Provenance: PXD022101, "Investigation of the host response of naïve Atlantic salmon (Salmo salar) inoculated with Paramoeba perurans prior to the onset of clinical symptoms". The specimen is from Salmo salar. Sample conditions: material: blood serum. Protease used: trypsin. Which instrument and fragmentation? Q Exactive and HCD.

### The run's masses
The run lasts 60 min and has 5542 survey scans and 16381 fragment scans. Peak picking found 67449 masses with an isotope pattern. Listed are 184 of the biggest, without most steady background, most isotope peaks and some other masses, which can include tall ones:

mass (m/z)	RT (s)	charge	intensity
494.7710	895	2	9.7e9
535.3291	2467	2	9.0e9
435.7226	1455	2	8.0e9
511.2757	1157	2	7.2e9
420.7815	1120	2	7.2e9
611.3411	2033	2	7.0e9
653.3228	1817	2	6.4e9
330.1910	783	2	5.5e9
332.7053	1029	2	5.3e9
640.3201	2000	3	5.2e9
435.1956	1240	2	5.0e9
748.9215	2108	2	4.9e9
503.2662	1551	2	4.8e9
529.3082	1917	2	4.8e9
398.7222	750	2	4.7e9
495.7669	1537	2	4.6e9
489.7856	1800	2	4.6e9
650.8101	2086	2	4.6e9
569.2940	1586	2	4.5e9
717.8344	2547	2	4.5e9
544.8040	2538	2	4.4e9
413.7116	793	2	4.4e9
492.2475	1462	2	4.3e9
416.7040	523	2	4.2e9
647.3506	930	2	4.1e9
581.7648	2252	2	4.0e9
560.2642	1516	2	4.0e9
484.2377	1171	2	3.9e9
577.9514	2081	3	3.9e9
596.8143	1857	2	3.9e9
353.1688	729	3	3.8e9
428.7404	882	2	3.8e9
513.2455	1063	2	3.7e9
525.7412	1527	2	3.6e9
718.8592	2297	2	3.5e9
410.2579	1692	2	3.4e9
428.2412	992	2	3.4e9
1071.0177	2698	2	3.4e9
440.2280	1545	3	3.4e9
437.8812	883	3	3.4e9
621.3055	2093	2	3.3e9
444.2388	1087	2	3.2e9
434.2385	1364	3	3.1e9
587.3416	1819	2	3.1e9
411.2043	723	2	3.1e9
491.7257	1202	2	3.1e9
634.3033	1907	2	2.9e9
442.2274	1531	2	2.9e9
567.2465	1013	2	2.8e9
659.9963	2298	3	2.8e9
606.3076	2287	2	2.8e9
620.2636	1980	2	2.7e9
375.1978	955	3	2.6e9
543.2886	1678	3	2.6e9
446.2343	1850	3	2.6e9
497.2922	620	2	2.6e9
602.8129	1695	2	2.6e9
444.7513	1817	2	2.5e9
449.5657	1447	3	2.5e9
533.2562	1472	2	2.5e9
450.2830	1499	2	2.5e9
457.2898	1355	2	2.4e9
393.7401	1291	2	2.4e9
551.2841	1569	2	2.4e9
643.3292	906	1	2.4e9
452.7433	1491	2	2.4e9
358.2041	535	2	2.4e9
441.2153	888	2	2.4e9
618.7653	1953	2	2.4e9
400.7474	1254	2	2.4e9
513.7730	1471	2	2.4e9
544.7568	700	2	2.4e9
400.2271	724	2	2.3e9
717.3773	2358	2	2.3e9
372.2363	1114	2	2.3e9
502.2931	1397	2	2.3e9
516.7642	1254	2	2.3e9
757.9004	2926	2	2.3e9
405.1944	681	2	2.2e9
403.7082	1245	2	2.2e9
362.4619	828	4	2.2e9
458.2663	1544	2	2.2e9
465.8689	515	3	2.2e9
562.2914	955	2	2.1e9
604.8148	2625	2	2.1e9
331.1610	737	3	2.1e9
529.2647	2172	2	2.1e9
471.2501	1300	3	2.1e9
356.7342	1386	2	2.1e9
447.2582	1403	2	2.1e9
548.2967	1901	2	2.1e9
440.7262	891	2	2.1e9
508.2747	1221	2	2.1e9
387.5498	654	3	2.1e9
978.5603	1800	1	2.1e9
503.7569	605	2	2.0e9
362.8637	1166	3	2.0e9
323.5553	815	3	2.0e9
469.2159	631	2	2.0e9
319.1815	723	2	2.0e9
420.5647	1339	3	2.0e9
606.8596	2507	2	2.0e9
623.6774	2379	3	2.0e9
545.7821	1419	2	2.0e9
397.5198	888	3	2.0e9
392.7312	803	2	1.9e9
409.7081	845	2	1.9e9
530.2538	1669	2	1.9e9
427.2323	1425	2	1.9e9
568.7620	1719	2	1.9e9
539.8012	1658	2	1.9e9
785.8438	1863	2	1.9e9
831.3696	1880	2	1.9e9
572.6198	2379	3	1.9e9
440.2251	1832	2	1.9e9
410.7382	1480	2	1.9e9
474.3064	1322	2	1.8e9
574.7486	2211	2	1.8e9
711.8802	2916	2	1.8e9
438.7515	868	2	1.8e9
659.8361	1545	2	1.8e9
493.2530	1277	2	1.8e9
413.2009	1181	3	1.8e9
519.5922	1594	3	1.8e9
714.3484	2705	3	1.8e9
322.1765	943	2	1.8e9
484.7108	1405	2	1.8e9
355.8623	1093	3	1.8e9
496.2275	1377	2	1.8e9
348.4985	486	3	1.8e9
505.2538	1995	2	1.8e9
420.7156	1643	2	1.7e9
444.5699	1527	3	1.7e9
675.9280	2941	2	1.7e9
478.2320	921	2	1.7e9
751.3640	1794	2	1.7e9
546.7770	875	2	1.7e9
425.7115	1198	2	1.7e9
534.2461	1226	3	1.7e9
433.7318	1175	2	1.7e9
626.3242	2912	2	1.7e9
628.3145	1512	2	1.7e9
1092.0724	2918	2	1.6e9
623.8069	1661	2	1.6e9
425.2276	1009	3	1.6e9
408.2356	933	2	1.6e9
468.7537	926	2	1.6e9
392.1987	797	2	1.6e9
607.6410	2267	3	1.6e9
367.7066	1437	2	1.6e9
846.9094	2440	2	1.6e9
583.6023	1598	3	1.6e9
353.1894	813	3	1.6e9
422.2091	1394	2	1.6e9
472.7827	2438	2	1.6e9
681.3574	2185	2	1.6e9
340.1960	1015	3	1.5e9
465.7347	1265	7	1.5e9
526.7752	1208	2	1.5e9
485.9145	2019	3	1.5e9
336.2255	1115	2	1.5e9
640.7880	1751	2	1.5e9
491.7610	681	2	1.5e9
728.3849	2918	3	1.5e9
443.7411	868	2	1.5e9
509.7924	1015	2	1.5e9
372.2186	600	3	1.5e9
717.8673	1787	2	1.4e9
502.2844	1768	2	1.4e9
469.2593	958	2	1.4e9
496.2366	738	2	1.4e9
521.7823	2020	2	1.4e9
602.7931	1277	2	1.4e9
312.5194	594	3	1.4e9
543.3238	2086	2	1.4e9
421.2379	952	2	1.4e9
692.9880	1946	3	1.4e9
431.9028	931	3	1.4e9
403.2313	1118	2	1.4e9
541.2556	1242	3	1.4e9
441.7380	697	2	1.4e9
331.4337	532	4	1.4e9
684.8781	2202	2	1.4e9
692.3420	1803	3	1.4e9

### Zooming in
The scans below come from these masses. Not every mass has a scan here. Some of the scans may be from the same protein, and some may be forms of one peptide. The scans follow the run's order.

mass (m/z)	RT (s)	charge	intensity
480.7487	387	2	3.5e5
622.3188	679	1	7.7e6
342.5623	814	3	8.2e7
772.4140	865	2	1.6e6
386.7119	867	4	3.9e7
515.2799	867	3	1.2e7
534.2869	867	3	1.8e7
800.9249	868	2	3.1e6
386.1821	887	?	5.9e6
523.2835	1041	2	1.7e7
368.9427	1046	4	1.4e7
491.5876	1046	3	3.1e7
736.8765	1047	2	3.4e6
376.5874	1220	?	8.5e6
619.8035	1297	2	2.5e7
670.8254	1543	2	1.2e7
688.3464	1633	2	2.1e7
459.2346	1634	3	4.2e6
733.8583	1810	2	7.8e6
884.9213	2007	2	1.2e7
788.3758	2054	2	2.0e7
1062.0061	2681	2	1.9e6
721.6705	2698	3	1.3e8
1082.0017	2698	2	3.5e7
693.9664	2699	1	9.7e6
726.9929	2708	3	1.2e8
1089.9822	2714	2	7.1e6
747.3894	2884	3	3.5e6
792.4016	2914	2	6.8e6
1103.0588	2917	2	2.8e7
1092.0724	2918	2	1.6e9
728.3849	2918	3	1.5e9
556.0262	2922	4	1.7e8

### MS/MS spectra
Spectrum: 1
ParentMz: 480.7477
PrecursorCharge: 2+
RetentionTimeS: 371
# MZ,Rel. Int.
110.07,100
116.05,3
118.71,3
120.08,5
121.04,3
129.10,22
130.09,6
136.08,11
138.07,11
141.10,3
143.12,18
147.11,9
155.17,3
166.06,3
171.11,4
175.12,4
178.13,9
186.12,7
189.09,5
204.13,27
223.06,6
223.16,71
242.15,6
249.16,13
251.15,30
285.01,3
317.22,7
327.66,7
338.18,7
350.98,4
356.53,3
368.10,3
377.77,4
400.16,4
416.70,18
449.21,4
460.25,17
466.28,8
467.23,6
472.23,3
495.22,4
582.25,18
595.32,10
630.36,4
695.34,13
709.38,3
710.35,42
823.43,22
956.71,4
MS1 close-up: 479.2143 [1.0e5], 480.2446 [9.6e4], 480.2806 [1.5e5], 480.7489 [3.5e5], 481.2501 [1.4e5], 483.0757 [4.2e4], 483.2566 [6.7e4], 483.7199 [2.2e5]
Ion assignments: 147.11 -> y1; 466.28 -> y3; 595.32 -> y4; 710.35 -> y5; 823.43 -> y6; 251.15 -> b2; 495.22 -> b4; 129.10 -> y1-H2O; 130.09 -> y1-NH3; 223.16 -> a2; 338.18 -> a3; 467.23 -> a4; 110.07 -> imm H; 136.08 -> imm Y
Leading candidate: HIDEYRK - very high

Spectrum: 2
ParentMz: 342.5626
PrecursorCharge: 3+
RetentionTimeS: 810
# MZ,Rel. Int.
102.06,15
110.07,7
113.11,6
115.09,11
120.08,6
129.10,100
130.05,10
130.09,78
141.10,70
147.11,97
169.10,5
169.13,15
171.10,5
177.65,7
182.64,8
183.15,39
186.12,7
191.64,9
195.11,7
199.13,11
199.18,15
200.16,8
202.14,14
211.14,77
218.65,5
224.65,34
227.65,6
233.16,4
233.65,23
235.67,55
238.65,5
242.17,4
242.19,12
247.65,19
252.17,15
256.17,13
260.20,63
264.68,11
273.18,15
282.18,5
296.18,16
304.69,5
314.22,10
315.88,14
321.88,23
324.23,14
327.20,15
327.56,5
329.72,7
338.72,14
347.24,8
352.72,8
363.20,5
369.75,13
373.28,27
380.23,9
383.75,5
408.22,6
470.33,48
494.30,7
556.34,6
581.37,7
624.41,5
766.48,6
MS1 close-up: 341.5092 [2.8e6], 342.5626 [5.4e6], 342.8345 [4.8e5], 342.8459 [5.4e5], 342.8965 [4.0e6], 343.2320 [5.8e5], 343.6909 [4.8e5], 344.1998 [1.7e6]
Ion assignments: 147.11 -> y1; 260.20 -> y2; 373.28 -> y3; 470.33 -> y4; 235.67 -> y4^2+; 314.22 -> b2; 556.34 -> b4; 327.20 -> b5^2+; 766.48 -> b6; 383.75 -> b6^2+; 129.10 -> y1-H2O; 130.09 -> y1-NH3; 242.19 -> y2-H2O; 581.37 -> y5-H2O; 324.23 -> int. PLI; 102.06 -> imm E
Leading candidate: K[+57.0215]KLEPLIK - moderate

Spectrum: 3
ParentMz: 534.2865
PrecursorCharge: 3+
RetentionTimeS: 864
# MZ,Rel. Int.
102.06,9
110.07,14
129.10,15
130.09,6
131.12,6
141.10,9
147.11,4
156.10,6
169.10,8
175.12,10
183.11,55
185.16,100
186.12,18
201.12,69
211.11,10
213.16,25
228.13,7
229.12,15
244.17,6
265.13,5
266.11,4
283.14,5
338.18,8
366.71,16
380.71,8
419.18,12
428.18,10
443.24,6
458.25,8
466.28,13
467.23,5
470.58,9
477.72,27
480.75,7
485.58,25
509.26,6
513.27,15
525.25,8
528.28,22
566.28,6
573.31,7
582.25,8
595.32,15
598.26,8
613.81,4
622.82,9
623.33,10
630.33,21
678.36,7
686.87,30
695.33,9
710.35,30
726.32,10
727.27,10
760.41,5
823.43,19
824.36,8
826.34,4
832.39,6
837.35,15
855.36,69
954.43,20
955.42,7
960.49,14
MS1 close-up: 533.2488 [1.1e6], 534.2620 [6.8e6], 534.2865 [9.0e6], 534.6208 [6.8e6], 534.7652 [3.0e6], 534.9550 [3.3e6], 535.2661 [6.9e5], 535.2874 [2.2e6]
Against scan 1, this peptide measures about 640.36 Da heavier. The peaks in common include that scan's y1, y3, y4, y5 and y6.
Ion assignments: 147.11 -> y1; 466.28 -> y3; 595.32 -> y4; 710.35 -> y5; 823.43 -> y6; 960.49 -> y7; 480.75 -> y7^2+; 573.31 -> y8^2+; 630.33 -> y9^2+; 686.87 -> y10^2+; 458.25 -> y10^3+; 229.12 -> b2; 129.10 -> y1-H2O; 130.09 -> y1-NH3; 678.36 -> y10-NH3^2+; 211.11 -> b2-H2O; 760.41 -> b6-H2O; 380.71 -> b6-H2O^2+; 102.06 -> a1; 201.12 -> a2; 528.28 -> precursor-H2O^3+; 110.07 -> imm H
Leading candidate: EVLNK[+57.0215]HIDEYRK - moderate

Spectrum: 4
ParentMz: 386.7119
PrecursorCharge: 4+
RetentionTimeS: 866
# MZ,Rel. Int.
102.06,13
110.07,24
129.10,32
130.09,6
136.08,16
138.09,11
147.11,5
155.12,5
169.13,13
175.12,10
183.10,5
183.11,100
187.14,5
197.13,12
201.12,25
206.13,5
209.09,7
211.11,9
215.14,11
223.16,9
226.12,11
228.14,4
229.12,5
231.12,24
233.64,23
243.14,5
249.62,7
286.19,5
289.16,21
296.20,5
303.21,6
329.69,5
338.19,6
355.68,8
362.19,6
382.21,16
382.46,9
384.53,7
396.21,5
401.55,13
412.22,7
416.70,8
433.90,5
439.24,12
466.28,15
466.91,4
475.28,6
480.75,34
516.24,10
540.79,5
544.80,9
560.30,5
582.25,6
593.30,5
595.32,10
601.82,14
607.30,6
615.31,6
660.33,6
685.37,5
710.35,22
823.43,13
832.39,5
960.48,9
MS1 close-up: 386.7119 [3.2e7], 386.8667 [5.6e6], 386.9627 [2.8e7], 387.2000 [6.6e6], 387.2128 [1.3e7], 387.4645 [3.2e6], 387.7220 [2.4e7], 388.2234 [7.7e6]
Compared with scan 1, the neutral mass is about 583.34 Da heavier. The peaks in common include that scan's y1, y3, y4, y5 and y6.
Ion assignments: 147.11 -> y1; 303.21 -> y2; 466.28 -> y3; 233.64 -> y3^2+; 595.32 -> y4; 710.35 -> y5; 355.68 -> y5^2+; 823.43 -> y6; 412.22 -> y6^2+; 960.48 -> y7; 480.75 -> y7^2+; 544.80 -> y8^2+; 601.82 -> y9^2+; 401.55 -> y9^3+; 439.24 -> y10^3+; 329.69 -> y10^4+; 229.12 -> b2; 129.10 -> y1-H2O; 130.09 -> y1-NH3; 286.19 -> y2-NH3; 289.16 -> y4-H2O^2+; 593.30 -> y9-NH3^2+; 211.11 -> b2-H2O; 102.06 -> a1; 201.12 -> a2; 382.21 -> precursor-H2O^4+; 382.46 -> precursor-NH3^4+; 228.14 -> int. LN; 110.07 -> imm H; 136.08 -> imm Y
Leading candidate: EVLNKHIDEYRK - very high

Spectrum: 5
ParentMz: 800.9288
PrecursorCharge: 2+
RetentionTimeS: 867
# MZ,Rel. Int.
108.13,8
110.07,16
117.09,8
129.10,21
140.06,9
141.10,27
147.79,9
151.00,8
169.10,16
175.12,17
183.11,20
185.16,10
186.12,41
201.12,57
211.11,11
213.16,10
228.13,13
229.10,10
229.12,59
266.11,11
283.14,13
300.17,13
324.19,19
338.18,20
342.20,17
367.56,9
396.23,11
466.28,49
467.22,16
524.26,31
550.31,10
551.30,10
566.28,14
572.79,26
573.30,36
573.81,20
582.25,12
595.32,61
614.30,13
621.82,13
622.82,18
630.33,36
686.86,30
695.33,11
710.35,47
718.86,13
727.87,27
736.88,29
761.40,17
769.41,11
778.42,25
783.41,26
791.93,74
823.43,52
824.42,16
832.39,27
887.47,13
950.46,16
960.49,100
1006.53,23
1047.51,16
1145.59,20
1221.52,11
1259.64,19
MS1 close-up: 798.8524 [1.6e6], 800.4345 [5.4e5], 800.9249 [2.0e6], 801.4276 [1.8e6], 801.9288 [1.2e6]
Relative to scan 4, the neutral mass is about 57.02 Da heavier. Recurring here: scan 4's b2, y3, y4, y5, y6 and y7. Moved by the same mass, divided by the ion's charge: that scan's y9^2+ to 630.33.
Ion assignments: 466.28 -> y3; 595.32 -> y4; 710.35 -> y5; 823.43 -> y6; 960.49 -> y7; 1145.59 -> y8; 1259.64 -> y9; 630.33 -> y9^2+; 686.86 -> y10^2+; 229.12 -> b2; 342.20 -> b3; 778.42 -> b6; 1006.53 -> b8; 727.87 -> b11^2+; 129.10 -> y1-H2O; 621.82 -> y9-NH3^2+; 211.11 -> b2-H2O; 324.19 -> b3-H2O; 761.40 -> b6-NH3; 718.86 -> b11-H2O^2+; 201.12 -> a2; 791.93 -> precursor-H2O^2+; 185.16 -> int. VL-CO; 213.16 -> int. VL; 228.13 -> int. LN; 300.17 -> int. NK[+57.0215]; 550.31 -> int. LNK[+57.0215]H; 110.07 -> imm H
Leading candidate: EVLNK[+57.0215]HIDEYRK - moderate

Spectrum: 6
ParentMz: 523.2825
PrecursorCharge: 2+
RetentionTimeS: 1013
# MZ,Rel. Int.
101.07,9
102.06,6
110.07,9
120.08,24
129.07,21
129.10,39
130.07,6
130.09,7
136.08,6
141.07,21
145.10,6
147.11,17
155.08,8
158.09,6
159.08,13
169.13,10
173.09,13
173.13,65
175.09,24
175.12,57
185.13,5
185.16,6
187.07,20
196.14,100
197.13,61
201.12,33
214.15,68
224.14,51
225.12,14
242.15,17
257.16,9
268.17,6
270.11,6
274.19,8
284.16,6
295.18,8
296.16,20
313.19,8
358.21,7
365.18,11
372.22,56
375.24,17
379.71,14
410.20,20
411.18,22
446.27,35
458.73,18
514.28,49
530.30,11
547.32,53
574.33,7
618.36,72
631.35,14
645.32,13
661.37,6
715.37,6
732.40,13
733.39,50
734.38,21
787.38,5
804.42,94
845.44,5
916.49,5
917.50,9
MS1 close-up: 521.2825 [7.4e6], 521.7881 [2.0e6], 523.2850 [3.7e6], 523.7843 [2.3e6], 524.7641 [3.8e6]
Ion assignments: 175.12 -> y1; 274.19 -> y2; 375.24 -> y3; 446.27 -> y4; 547.32 -> y5; 618.36 -> y6; 733.39 -> y7; 804.42 -> y8; 917.50 -> y9; 242.15 -> b2; 313.19 -> b3; 158.09 -> y1-NH3; 257.16 -> y2-NH3; 358.21 -> y3-NH3; 715.37 -> y7-H2O; 224.14 -> b2-H2O; 225.12 -> b2-NH3; 295.18 -> b3-H2O; 296.16 -> b3-NH3; 410.20 -> b4-H2O; 411.18 -> b4-NH3; 101.07 -> a1; 214.15 -> a2; 514.28 -> precursor-H2O^2+; 145.10 -> int. AT-CO; 155.08 -> int. AT-H2O; 159.08 -> int. AD-CO; 173.09 -> int. AT; 173.13 -> int. TV-CO; 185.13 -> int. LA; 187.07 -> int. AD; 201.12 -> int. TV
Leading candidate: QLADATATVR - very high

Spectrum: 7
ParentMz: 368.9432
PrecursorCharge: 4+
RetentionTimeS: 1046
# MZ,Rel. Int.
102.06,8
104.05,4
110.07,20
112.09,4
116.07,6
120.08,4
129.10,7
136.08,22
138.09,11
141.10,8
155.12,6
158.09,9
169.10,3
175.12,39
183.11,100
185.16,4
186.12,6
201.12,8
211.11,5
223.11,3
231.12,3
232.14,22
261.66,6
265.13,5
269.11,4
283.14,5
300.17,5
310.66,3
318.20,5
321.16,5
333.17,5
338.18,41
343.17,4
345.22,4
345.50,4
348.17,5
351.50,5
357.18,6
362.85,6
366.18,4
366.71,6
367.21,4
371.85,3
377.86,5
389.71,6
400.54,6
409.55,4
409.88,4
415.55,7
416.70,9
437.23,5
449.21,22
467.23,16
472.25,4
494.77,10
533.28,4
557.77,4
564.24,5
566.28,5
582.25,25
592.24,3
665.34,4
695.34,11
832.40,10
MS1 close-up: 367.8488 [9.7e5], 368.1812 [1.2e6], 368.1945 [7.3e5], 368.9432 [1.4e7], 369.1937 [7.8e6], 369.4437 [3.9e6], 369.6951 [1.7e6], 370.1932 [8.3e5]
Compared with scan 4, the neutral mass is about 71.07 Da lighter. Moved by the same mass, divided by the ion's charge: scan 4's y9^2+ to 566.28 (y8^2+ here), y9^3+ to 377.86 (y8^3+ here), y10^3+ to 415.55 (y9^3+ here).
Ion assignments: 175.12 -> y1; 338.18 -> y2; 467.23 -> y3; 582.25 -> y4; 695.34 -> y5; 348.17 -> y5^2+; 832.40 -> y6; 416.70 -> y6^2+; 566.28 -> y8^2+; 377.86 -> y8^3+; 415.55 -> y9^3+; 389.71 -> b6^2+; 158.09 -> y1-NH3; 321.16 -> y2-NH3; 449.21 -> y3-H2O; 564.24 -> y4-H2O; 557.77 -> y8-NH3^2+; 211.11 -> b2-H2O; 494.77 -> b8-H2O^2+; 102.06 -> a1; 201.12 -> a2; 300.17 -> int. NK[+57.0215]; 366.18 -> int. HID; 437.23 -> int. NK[+57.0215]H; 110.07 -> imm H; 112.09 -> imm R-NH3; 136.08 -> imm Y
Leading candidate: EVLNK[+57.0215]HIDEYR - moderate

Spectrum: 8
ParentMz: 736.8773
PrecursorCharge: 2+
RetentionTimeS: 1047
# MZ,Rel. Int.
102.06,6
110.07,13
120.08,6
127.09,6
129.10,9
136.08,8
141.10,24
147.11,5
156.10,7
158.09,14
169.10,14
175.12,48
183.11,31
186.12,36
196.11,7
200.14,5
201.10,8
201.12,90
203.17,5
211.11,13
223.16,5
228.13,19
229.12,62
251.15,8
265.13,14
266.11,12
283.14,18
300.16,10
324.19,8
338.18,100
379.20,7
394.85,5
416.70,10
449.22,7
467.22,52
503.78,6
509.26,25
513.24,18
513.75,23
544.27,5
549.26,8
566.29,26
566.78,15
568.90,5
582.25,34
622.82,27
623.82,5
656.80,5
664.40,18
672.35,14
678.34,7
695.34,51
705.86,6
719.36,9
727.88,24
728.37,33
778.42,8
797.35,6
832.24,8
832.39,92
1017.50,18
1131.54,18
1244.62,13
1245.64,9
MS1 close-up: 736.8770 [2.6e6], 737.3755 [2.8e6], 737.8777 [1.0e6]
Against scan 4, this peptide measures about 71.08 Da lighter. The peaks in common include that scan's b2. Moved by the same mass, divided by the ion's charge: that scan's y8^2+ to 509.26 (y7^2+ here), y9^2+ to 566.29 (y8^2+ here).
Ion assignments: 175.12 -> y1; 338.18 -> y2; 467.22 -> y3; 582.25 -> y4; 695.34 -> y5; 832.39 -> y6; 416.70 -> y6^2+; 1017.50 -> y7; 509.26 -> y7^2+; 1131.54 -> y8; 566.29 -> y8^2+; 1244.62 -> y9; 622.82 -> y9^2+; 672.35 -> y10^2+; 229.12 -> b2; 778.42 -> b6; 503.78 -> b8^2+; 158.09 -> y1-NH3; 449.22 -> y3-H2O; 211.11 -> b2-H2O; 324.19 -> b3-H2O; 102.06 -> a1; 201.12 -> a2; 727.88 -> precursor-H2O^2+; 728.37 -> precursor-NH3^2+; 200.14 -> int. LN-CO; 223.16 -> int. HI-CO; 228.13 -> int. LN; 251.15 -> int. HI; 300.16 -> int. NK[+57.0215]; 110.07 -> imm H; 136.08 -> imm Y
Leading candidate: EVLNK[+57.0215]HIDEYR - moderate

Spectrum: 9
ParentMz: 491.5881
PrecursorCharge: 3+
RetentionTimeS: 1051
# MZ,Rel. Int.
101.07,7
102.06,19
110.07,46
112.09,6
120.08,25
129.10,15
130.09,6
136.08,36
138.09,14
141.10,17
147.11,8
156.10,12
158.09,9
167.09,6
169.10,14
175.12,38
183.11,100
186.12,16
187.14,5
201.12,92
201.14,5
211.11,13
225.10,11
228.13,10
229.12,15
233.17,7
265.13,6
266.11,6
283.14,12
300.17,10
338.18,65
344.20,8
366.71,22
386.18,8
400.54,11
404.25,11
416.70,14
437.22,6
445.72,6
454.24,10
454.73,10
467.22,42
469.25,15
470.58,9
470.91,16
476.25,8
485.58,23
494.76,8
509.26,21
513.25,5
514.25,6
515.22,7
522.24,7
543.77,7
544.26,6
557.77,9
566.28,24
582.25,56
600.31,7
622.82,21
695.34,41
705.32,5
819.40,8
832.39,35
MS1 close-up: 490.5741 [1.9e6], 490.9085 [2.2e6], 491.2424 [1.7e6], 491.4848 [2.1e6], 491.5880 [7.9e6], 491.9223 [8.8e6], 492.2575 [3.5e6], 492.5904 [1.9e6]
Against scan 4, this peptide measures about 71.08 Da lighter. The peaks in common include that scan's b2. Shifted by that mass, divided by the ion's charge: that scan's y8^2+ to 509.26 (y7^2+ here), y9^2+ to 566.28 (y8^2+ here).
Ion assignments: 175.12 -> y1; 338.18 -> y2; 467.22 -> y3; 582.25 -> y4; 695.34 -> y5; 832.39 -> y6; 416.70 -> y6^2+; 509.26 -> y7^2+; 566.28 -> y8^2+; 622.82 -> y9^2+; 229.12 -> b2; 158.09 -> y1-NH3; 557.77 -> y8-NH3^2+; 211.11 -> b2-H2O; 494.76 -> b8-H2O^2+; 102.06 -> a1; 201.12 -> a2; 485.58 -> precursor-H2O^3+; 228.13 -> int. LN; 300.17 -> int. NK[+57.0215]; 437.22 -> int. NK[+57.0215]H; 110.07 -> imm H; 112.09 -> imm R-NH3; 136.08 -> imm Y
Leading candidate: EVLNK[+57.0215]HIDEYR - high

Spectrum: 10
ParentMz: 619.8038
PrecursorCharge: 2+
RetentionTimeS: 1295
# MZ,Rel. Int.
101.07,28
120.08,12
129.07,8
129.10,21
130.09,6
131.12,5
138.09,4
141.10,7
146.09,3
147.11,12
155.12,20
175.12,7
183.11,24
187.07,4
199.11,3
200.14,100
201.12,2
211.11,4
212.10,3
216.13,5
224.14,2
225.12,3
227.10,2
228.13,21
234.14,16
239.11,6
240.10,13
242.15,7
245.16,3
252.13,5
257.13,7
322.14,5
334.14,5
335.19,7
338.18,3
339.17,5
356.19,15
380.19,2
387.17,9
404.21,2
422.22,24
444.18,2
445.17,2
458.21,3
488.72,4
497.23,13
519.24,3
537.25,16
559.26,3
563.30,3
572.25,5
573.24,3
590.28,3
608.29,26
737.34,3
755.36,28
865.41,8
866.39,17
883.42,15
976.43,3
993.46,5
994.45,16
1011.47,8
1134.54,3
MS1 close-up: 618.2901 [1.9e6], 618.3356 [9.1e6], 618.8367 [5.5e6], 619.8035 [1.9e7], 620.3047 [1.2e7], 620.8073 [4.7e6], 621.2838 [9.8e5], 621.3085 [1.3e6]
Ion assignments: 147.11 -> y1; 234.14 -> y2; 335.19 -> y3; 422.22 -> y4; 537.25 -> y5; 608.29 -> y6; 755.36 -> y7; 883.42 -> y8; 1011.47 -> y9; 228.13 -> b2; 356.19 -> b3; 129.10 -> y1-H2O; 130.09 -> y1-NH3; 216.13 -> y2-H2O; 404.21 -> y4-H2O; 519.24 -> y5-H2O; 590.28 -> y6-H2O; 737.34 -> y7-H2O; 865.41 -> y8-H2O; 866.39 -> y8-NH3; 993.46 -> y9-H2O; 994.45 -> y9-NH3; 497.23 -> y9-H2O^2+; 211.11 -> b2-NH3; 338.18 -> b3-H2O; 339.17 -> b3-NH3; 200.14 -> a2; 187.07 -> int. AD; 242.15 -> int. LQ; 257.13 -> int. QQ; 334.14 -> int. FAD; 101.07 -> imm Q; 120.08 -> imm F
Leading candidate: NLQQFADSTSK - very high

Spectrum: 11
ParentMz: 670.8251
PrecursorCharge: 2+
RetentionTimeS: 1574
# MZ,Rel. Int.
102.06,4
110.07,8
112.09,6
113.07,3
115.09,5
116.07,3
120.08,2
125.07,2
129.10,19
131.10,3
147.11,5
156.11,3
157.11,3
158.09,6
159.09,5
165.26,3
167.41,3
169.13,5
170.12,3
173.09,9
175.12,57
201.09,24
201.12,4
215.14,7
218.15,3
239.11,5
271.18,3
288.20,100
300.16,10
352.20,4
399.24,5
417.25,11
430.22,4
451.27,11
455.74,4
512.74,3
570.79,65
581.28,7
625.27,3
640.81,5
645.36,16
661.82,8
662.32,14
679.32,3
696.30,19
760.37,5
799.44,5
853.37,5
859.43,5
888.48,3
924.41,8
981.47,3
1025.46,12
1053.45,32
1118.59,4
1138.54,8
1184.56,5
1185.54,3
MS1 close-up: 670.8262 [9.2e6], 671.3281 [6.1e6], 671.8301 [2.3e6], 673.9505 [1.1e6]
Ion assignments: none
Leading candidate: not identified

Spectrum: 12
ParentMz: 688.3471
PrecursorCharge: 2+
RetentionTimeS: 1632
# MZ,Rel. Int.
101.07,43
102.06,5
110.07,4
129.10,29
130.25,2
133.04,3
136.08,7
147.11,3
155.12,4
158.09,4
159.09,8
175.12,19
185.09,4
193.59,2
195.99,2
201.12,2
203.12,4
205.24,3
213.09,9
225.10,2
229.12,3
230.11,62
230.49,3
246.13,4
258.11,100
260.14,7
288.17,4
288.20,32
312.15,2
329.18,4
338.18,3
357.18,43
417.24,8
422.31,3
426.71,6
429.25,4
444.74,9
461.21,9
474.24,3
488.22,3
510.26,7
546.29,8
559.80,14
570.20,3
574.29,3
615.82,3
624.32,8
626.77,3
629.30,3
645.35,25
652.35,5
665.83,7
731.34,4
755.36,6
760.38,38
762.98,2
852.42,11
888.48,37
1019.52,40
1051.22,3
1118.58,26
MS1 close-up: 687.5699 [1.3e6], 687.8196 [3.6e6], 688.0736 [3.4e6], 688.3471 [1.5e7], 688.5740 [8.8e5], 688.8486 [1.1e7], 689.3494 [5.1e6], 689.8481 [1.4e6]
Ion assignments: 175.12 -> y1; 288.20 -> y2; 417.24 -> y3; 546.29 -> y4; 645.35 -> y5; 760.38 -> y6; 888.48 -> y7; 444.74 -> y7^2+; 1019.52 -> y8; 510.26 -> y8^2+; 1118.58 -> y9; 559.80 -> y9^2+; 624.32 -> y10^2+; 258.11 -> b2; 357.18 -> b3; 488.22 -> b4; 731.34 -> b6; 158.09 -> y1-NH3; 101.07 -> a1; 230.11 -> a2; 329.18 -> a3; 201.12 -> int. EV-CO; 229.12 -> int. EV; 260.14 -> int. MK; 102.06 -> imm E
Leading candidate: [+57.0215]-AEVMKDVEELR - high

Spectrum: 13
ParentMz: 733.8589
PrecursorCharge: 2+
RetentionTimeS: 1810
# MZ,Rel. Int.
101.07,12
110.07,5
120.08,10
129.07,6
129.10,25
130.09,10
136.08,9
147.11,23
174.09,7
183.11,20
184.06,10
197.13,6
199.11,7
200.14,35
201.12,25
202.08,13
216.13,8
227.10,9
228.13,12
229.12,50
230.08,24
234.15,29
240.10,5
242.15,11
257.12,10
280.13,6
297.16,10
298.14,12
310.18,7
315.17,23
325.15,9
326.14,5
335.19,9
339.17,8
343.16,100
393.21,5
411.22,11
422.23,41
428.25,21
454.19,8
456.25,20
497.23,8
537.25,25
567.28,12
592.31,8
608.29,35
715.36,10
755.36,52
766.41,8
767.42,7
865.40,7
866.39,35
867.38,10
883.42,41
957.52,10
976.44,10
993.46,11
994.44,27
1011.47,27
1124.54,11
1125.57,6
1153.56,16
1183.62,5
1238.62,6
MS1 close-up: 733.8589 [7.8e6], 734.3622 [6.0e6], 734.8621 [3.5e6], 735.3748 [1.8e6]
Against scan 10, this peptide measures about 228.11 Da heavier. Recurring here: scan 10's y2, y3, y4, y5, y6, y7, y8 and y9. Moved by the same mass: scan 10's b2 to 456.25 (b4 here).
Ion assignments: 147.11 -> y1; 234.15 -> y2; 335.19 -> y3; 422.23 -> y4; 537.25 -> y5; 608.29 -> y6; 755.36 -> y7; 883.42 -> y8; 1011.47 -> y9; 229.12 -> b2; 343.16 -> b3; 456.25 -> b4; 129.10 -> y1-H2O; 130.09 -> y1-NH3; 216.13 -> y2-H2O; 866.39 -> y8-NH3; 993.46 -> y9-H2O; 994.44 -> y9-NH3; 497.23 -> y9-H2O^2+; 325.15 -> b3-H2O; 326.14 -> b3-NH3; 567.28 -> b5-NH3; 201.12 -> a2; 315.17 -> a3; 428.25 -> a4; 200.14 -> int. NL-CO; 202.08 -> int. DN-CO; 228.13 -> int. NL; 230.08 -> int. DN; 242.15 -> int. LQ; 257.12 -> int. QQ; 101.07 -> imm Q; 120.08 -> imm F
Leading candidate: LDNLQQFADSTSK - very high

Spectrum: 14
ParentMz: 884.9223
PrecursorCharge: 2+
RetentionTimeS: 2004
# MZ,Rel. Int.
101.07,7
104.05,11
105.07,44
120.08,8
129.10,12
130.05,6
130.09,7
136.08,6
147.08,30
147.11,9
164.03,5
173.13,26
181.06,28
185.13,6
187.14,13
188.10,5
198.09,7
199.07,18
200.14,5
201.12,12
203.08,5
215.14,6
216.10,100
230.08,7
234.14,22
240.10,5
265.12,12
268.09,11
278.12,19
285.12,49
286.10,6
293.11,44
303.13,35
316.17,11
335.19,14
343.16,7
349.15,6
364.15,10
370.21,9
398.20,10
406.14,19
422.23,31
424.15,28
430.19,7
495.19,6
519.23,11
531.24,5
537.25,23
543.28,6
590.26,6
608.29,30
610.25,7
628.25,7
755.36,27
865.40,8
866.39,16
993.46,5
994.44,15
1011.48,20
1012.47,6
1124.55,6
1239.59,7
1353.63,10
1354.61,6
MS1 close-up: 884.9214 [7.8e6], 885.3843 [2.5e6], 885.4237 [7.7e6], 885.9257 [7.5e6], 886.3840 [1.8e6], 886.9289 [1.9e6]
Compared with scan 13, this peptide measures about 302.13 Da heavier. Recurring here: that scan's y1, y2, y3, y4, y5, y6, y7 and y9. Moved by the same mass: that scan's b2 to 531.24 (b5 here).
Ion assignments: 147.11 -> y1; 234.14 -> y2; 335.19 -> y3; 422.23 -> y4; 537.25 -> y5; 608.29 -> y6; 755.36 -> y7; 1011.48 -> y9; 1124.55 -> y10; 1353.63 -> y12; 216.10 -> b2; 303.13 -> b3; 531.24 -> b5; 129.10 -> y1-H2O; 130.09 -> y1-NH3; 865.40 -> y8-H2O; 866.39 -> y8-NH3; 993.46 -> y9-H2O; 994.44 -> y9-NH3; 198.09 -> b2-H2O; 199.07 -> b2-NH3; 285.12 -> b3-H2O; 286.10 -> b3-NH3; 398.20 -> b4-H2O; 628.25 -> b6-NH3; 188.10 -> a2; 173.13 -> int. SL-CO; 201.12 -> int. SL; 230.08 -> int. DN; 343.16 -> int. LDN; 370.21 -> int. LQQ; 430.19 -> int. SLDN; 101.07 -> imm Q; 120.08 -> imm F
Leading candidate: SQSLDNLQQFADSTSK - very high

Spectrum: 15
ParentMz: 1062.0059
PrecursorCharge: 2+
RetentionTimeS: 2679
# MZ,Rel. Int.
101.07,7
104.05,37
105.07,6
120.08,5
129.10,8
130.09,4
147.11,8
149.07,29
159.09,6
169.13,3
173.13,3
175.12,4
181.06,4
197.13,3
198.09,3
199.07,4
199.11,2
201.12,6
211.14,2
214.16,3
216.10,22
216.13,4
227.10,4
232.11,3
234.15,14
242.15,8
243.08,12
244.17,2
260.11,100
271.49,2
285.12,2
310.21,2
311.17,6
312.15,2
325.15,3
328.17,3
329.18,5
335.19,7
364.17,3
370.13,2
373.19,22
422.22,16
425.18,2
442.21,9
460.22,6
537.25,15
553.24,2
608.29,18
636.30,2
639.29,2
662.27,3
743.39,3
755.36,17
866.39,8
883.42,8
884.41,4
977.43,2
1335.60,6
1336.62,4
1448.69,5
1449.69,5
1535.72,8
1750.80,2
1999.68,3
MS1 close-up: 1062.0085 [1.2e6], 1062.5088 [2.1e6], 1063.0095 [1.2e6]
Compared with scan 14, this peptide measures about 354.17 Da heavier. Recurring here: that scan's y1, y2, y3, y4, y5, y6 and y7.
Ion assignments: 147.11 -> y1; 234.15 -> y2; 335.19 -> y3; 422.22 -> y4; 537.25 -> y5; 608.29 -> y6; 755.36 -> y7; 883.42 -> y8; 1335.60 -> y12; 1448.69 -> y13; 1535.72 -> y14; 260.11 -> b2; 373.19 -> b3; 460.22 -> b4; 129.10 -> y1-H2O; 130.09 -> y1-NH3; 216.13 -> y2-H2O; 866.39 -> y8-NH3; 243.08 -> b2-NH3; 442.21 -> b4-H2O; 232.11 -> a2; 173.13 -> int. LS-CO; 198.09 -> int. SQ-H2O; 201.12 -> int. LS; 214.16 -> int. QL-CO; 216.10 -> int. SQ; 242.15 -> int. QL; 311.17 -> int. QLS-H2O; 325.15 -> int. LD[-18.0106]N; 329.18 -> int. QLS; 101.07 -> imm Q; 104.05 -> imm M; 120.08 -> imm F; 1449.69 -> y13 M+1
Leading candidate: MQLSQSLD[-18.0106]NLQQFADSTSK - moderate or MQLS[-18.0106]QSLDNLQQFADSTSK - very low or MQLSQS[-18.0106]LDNLQQFADSTSK - very low
Same sequence; the site is what is uncertain.

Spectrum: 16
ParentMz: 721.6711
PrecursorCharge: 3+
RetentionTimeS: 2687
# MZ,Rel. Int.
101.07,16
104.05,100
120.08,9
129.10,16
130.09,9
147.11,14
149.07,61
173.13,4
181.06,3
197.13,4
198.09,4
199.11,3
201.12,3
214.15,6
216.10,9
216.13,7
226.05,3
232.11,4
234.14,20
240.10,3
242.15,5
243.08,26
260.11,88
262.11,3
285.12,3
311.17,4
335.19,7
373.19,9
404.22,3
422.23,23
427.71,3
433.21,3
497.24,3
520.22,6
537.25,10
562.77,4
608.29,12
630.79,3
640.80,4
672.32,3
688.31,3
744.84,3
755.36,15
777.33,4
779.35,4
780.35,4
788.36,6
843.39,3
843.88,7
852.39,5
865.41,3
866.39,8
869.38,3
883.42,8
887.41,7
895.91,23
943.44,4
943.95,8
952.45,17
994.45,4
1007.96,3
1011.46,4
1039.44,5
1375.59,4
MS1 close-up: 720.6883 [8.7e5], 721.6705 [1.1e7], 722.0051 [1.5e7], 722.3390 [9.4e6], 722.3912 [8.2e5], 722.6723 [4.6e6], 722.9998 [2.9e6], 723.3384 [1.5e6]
Against scan 14, this peptide measures about 394.16 Da heavier. The peaks in common include scan 14's y1, y2, y3, y4, y5, y6 and y7.
Ion assignments: 147.11 -> y1; 234.14 -> y2; 335.19 -> y3; 422.23 -> y4; 537.25 -> y5; 608.29 -> y6; 755.36 -> y7; 883.42 -> y8; 688.31 -> y12^2+; 744.84 -> y13^2+; 788.36 -> y14^2+; 852.39 -> y15^2+; 895.91 -> y16^2+; 952.45 -> y17^2+; 260.11 -> b2; 373.19 -> b3; 1039.44 -> b9; 129.10 -> y1-H2O; 130.09 -> y1-NH3; 216.13 -> y2-H2O; 404.22 -> y4-H2O; 520.22 -> y5-NH3; 865.41 -> y8-H2O; 866.39 -> y8-NH3; 433.21 -> y8-H2O^2+; 994.45 -> y9-NH3; 497.24 -> y9-H2O^2+; 779.35 -> y14-H2O^2+; 843.39 -> y15-H2O^2+; 843.88 -> y15-NH3^2+; 887.41 -> y16-NH3^2+; 943.44 -> y17-H2O^2+; 943.95 -> y17-NH3^2+; 1007.96 -> y18-NH3^2+; 243.08 -> b2-NH3; 232.11 -> a2; 1011.46 -> a9; 173.13 -> int. LS-CO; 198.09 -> int. SQ-H2O; 201.12 -> int. LS; 214.15 -> int. QL-CO; 216.10 -> int. SQ; 242.15 -> int. QL; 101.07 -> imm Q; 104.05 -> imm M; 120.08 -> imm F
Leading candidate: MQLSQSLDNLQQFADSTSK plus a sodium ion in place of a proton (+21.982 Da), site not determined - high

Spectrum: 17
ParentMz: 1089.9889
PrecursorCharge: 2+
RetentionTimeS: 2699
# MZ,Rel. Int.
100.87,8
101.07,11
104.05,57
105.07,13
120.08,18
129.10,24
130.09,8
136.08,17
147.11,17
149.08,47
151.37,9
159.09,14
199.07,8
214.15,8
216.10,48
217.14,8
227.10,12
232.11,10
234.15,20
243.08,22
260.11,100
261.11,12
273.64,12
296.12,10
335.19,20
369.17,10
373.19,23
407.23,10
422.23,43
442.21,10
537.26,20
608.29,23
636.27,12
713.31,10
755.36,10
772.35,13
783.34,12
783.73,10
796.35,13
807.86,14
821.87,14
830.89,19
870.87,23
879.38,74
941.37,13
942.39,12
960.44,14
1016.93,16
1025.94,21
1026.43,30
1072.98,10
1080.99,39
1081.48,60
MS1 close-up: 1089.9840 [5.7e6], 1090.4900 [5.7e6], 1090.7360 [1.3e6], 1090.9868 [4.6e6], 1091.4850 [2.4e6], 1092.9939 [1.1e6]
Relative to scan 16, the neutral mass is about 15.97 Da heavier. The peaks in common include that scan's b3, y1, y2, y3, y4, y5, y6 and y7. Moved by the same mass, divided by the ion's charge: that scan's y14^2+ to 796.35, y17^2+ to 960.44.
Ion assignments: 147.11 -> y1; 234.15 -> y2; 335.19 -> y3; 422.23 -> y4; 537.26 -> y5; 608.29 -> y6; 755.36 -> y7; 796.35 -> y14^2+; 960.44 -> y17^2+; 260.11 -> b2; 373.19 -> b3; 941.37 -> b8; 129.10 -> y1-H2O; 130.09 -> y1-NH3; 243.08 -> b2-NH3; 442.21 -> b4-H2O; 232.11 -> a2; 1080.99 -> precursor-H2O^2+; 1081.48 -> precursor-NH3^2+; 216.10 -> int. SQ; 101.07 -> imm Q; 104.05 -> imm M; 120.08 -> imm F
Leading candidate: MQLSQSLDNLQQFADSTSK, carrying a potassium ion in place of a proton (+37.956 Da) at an undetermined site - high

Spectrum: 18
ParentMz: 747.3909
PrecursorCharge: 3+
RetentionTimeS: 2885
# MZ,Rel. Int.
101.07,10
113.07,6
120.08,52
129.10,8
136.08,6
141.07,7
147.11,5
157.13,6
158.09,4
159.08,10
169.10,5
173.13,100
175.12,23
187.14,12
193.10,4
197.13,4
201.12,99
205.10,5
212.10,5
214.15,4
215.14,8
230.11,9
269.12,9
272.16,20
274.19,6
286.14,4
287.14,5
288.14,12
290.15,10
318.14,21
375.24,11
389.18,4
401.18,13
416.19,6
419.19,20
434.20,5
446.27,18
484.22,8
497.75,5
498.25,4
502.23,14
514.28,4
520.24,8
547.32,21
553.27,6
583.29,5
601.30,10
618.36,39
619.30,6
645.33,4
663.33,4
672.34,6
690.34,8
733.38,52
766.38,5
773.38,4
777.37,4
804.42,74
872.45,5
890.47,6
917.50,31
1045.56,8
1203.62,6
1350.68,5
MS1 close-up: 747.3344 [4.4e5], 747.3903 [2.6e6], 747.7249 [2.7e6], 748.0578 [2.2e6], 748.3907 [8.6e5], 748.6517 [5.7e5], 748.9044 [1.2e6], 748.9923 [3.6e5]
Ion assignments: none
Leading candidate: unknown

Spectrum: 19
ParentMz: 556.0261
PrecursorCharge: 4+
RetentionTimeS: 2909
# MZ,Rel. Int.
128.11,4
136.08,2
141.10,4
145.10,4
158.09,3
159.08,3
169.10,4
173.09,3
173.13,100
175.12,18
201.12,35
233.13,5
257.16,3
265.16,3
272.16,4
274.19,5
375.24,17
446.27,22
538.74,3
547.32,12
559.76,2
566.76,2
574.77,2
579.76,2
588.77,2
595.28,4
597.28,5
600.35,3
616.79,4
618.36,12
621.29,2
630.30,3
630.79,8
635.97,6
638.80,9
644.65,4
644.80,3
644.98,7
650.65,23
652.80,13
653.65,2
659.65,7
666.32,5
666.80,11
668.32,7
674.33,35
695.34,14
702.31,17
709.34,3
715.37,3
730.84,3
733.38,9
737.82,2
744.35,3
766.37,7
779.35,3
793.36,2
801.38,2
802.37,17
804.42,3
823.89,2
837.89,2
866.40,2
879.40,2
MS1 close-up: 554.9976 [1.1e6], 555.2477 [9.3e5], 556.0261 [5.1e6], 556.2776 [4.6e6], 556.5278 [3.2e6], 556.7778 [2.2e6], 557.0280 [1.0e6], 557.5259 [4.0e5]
Ion assignments: none
Leading candidate: not identified

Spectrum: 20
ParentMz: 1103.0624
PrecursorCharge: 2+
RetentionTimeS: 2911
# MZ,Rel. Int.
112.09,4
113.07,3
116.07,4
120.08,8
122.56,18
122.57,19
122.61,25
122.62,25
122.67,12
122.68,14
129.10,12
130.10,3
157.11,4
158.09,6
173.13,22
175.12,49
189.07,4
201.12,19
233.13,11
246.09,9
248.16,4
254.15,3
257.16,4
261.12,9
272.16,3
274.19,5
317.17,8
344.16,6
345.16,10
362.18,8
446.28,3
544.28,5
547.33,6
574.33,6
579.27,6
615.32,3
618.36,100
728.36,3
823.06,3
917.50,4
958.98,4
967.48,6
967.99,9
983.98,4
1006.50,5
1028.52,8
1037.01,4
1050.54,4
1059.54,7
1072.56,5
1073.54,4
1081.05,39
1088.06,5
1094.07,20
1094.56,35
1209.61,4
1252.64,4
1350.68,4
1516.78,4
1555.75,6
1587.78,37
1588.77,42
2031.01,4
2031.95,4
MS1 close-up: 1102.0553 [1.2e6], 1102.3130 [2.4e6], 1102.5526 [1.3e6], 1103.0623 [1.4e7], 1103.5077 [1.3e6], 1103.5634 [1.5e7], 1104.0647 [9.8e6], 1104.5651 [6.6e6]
Ion assignments: none
Leading candidate: none found

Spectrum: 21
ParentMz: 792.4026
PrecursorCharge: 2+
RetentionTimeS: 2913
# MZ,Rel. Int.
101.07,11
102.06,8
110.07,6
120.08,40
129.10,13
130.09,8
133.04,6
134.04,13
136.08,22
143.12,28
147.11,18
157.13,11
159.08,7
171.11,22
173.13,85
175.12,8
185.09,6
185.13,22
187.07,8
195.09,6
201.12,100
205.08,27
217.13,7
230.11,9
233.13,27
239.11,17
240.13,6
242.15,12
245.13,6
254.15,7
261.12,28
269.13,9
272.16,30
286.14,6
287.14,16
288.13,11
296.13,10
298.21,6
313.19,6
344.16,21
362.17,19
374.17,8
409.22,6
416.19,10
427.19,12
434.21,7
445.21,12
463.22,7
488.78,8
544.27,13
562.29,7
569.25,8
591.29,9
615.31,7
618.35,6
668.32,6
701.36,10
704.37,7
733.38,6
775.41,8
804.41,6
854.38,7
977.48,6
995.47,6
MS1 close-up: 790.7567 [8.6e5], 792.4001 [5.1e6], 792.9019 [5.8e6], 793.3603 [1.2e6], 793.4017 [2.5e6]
Ion assignments: 134.04 -> y1; 205.08 -> y2; 201.12 -> b2; 272.16 -> b3; 187.07 -> y2-H2O; 254.15 -> b3-H2O; 615.31 -> b6-H2O; 173.13 -> a2; 269.13 -> int. GTQ-H2O; 287.14 -> int. GTQ; 313.19 -> int. QLA; 344.16 -> int. PYT-H2O; 362.17 -> int. PYT; 434.21 -> int. FGTQ; 463.22 -> int. PYTT; 562.29 -> int. PYTTV; 101.07 -> imm Q; 120.08 -> imm F; 136.08 -> imm Y
Leading candidate: SLAPYTTVFGTQLAD - low

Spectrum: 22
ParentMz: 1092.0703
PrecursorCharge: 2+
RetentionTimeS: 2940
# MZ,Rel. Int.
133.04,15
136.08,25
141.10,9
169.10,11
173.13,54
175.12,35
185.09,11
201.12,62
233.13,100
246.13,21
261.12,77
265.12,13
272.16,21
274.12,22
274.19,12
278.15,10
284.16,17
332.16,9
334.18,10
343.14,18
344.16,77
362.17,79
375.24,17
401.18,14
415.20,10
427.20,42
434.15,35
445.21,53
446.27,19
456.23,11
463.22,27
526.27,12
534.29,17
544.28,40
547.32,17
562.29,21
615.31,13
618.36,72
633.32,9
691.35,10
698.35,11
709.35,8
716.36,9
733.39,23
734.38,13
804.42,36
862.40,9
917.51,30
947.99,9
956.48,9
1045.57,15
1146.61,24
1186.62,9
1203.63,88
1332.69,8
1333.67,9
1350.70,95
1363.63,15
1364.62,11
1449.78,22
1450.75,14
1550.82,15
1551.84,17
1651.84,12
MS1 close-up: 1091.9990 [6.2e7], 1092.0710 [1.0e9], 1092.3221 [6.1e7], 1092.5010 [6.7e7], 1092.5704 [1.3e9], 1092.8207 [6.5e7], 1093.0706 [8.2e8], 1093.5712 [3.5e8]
Against scan 6, the neutral mass is about 1137.58 Da heavier. Shared peaks include that scan's y2, y3, y4, y5, y6, y7, y8 and y9. Shifted by that mass: scan 6's b3 to 1450.75 (b14 here).
Ion assignments: 175.12 -> y1; 274.19 -> y2; 375.24 -> y3; 446.27 -> y4; 547.32 -> y5; 618.36 -> y6; 733.39 -> y7; 804.42 -> y8; 917.51 -> y9; 1045.57 -> y10; 1146.61 -> y11; 1203.63 -> y12; 1350.70 -> y13; 1449.78 -> y14; 1550.82 -> y15; 1651.84 -> y16; 956.48 -> y18^2+; 201.12 -> b2; 272.16 -> b3; 633.32 -> b6; 734.38 -> b7; 1450.75 -> b14; 1186.62 -> y12-NH3; 1332.69 -> y13-H2O; 1333.67 -> y13-NH3; 947.99 -> y18-NH3^2+; 615.31 -> b6-H2O; 716.36 -> b7-H2O; 173.13 -> a2; 141.10 -> int. AP-CO; 169.10 -> int. AP; 233.13 -> int. PY-CO; 261.12 -> int. PY; 265.12 -> int. YT; 332.16 -> int. APY; 344.16 -> int. PYT-H2O; 362.17 -> int. PYT; 463.22 -> int. PYTT; 562.29 -> int. PYTTV; 709.35 -> int. PYTTVF; 136.08 -> imm Y; 1551.84 -> y15 M+1
Leading candidate: SLAPYTTVFGTQLADATATVR - very high

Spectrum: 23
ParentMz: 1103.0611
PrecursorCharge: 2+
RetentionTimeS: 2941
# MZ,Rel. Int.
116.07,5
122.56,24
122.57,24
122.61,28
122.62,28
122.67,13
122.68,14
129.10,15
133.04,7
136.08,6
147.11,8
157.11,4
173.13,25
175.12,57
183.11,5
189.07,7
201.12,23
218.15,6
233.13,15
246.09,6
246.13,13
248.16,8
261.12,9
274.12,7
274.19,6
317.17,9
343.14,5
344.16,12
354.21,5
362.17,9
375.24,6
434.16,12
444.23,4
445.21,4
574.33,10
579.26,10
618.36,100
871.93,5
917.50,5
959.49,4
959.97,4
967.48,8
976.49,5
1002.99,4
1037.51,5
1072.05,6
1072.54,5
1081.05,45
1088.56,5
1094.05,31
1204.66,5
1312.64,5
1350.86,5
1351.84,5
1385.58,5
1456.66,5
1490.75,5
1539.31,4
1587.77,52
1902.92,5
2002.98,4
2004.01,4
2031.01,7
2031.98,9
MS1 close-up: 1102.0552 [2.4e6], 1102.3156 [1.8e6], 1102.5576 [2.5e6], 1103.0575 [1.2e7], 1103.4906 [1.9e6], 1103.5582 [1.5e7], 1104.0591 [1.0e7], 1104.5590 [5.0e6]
Ion assignments: 175.12 -> y1; 274.19 -> y2; 375.24 -> y3; 618.36 -> y6; 967.48 -> y18^2+; 201.12 -> b2; 1587.77 -> b15; 2031.01 -> b20; 157.11 -> y1-H2O; 183.11 -> b2-H2O; 173.13 -> a2; 1094.05 -> precursor-H2O^2+; 233.13 -> int. PY-CO; 261.12 -> int. PY; 344.16 -> int. PYT-H2O; 362.17 -> int. PYT; 136.08 -> imm Y
Leading candidate: SLAPYTTVFGTQLADATATVR plus a sodium ion in place of a proton (+21.982 Da), site not determined - low

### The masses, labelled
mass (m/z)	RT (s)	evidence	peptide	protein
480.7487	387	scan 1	HIDEYRK	Apolipoprotein A-I isoform X1 (A0A1S3NQ06)
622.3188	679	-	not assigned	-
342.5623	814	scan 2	K[+57.0215]KLEPLIK (uncertain)	Apolipoprotein A-I isoform X1 (A0A1S3NQ06), if the peptide is right
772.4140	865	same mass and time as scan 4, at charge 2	EVLNKHIDEYRK	Apolipoprotein A-I isoform X1 (A0A1S3NQ06)
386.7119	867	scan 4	EVLNKHIDEYRK	Apolipoprotein A-I isoform X1 (A0A1S3NQ06)
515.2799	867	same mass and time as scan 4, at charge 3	EVLNKHIDEYRK	Apolipoprotein A-I isoform X1 (A0A1S3NQ06)
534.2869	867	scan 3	EVLNK[+57.0215]HIDEYRK (uncertain)	Apolipoprotein A-I isoform X1 (A0A1S3NQ06), if the peptide is right
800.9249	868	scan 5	EVLNK[+57.0215]HIDEYRK (uncertain)	Apolipoprotein A-I isoform X1 (A0A1S3NQ06), if the peptide is right
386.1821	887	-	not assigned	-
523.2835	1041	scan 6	QLADATATVR	Apolipoprotein A-I isoform X1 (A0A1S3NQ06)
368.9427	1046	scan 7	EVLNK[+57.0215]HIDEYR (uncertain)	Apolipoprotein A-I isoform X1 (A0A1S3NQ06), if the peptide is right
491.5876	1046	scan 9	EVLNK[+57.0215]HIDEYR	Apolipoprotein A-I isoform X1 (A0A1S3NQ06)
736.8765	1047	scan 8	EVLNK[+57.0215]HIDEYR (uncertain)	Apolipoprotein A-I isoform X1 (A0A1S3NQ06), if the peptide is right
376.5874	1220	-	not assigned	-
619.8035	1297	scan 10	NLQQFADSTSK	Apolipoprotein A-I isoform X1 (A0A1S3NQ06)
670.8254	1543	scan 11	not assigned	-
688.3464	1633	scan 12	[+57.0215]-AEVMKDVEELR	Apolipoprotein A-I isoform X1 (A0A1S3NQ06)
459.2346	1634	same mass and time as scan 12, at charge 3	[+57.0215]-AEVMKDVEELR	Apolipoprotein A-I isoform X1 (A0A1S3NQ06)
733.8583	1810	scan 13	LDNLQQFADSTSK	Apolipoprotein A-I isoform X1 (A0A1S3NQ06)
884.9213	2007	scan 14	SQSLDNLQQFADSTSK	Apolipoprotein A-I isoform X1 (A0A1S3NQ06)
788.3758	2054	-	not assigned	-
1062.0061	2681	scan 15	MQLSQSLD[-18.0106]NLQQFADSTSK (site uncertain)	Apolipoprotein A-I isoform X1 (A0A1S3NQ06)
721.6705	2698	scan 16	MQLSQSLDNLQQFADSTSK, carrying a sodium ion in place of a proton (+21.982 Da) at an undetermined site	Apolipoprotein A-I isoform X1 (A0A1S3NQ06)
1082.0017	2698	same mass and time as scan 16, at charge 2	MQLSQSLDNLQQFADSTSK plus a sodium ion in place of a proton (+21.982 Da), site not determined	Apolipoprotein A-I isoform X1 (A0A1S3NQ06)
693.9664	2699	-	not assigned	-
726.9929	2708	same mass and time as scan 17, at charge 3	MQLSQSLDNLQQFADSTSK and a potassium ion in place of a proton (+37.956 Da), position not fixed by the fragments	Apolipoprotein A-I isoform X1 (A0A1S3NQ06)
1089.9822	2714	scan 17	MQLSQSLDNLQQFADSTSK + a potassium ion in place of a proton (+37.956 Da) (site open)	Apolipoprotein A-I isoform X1 (A0A1S3NQ06)
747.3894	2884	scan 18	not assigned	-
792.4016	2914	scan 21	SLAPYTTVFGTQLAD (only a guess)	Apolipoprotein A-I isoform X1 (A0A1S3NQ06), if the peptide is right
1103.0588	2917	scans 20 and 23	SLAPYTTVFGTQLADATATVR, carrying a sodium ion in place of a proton (+21.982 Da) at an undetermined site (only a guess)	Apolipoprotein A-I isoform X1 (A0A1S3NQ06), if the peptide is right
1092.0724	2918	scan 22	SLAPYTTVFGTQLADATATVR	Apolipoprotein A-I isoform X1 (A0A1S3NQ06)
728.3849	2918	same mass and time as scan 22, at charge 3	SLAPYTTVFGTQLADATATVR	Apolipoprotein A-I isoform X1 (A0A1S3NQ06)
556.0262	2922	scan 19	not assigned	-

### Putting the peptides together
- Scans 1, 4, 6, 9, 10, 12, 13, 14, 15, 16, 17 and 22: 10 peptides of Apolipoprotein A-I isoform X1 (LOC100136573, A0A1S3NQ06). These scans cover residues 64-114 and 126-137 of its 262 residues. Scans 2, 3, 5, 7, 8, 21 and 23 may belong here too.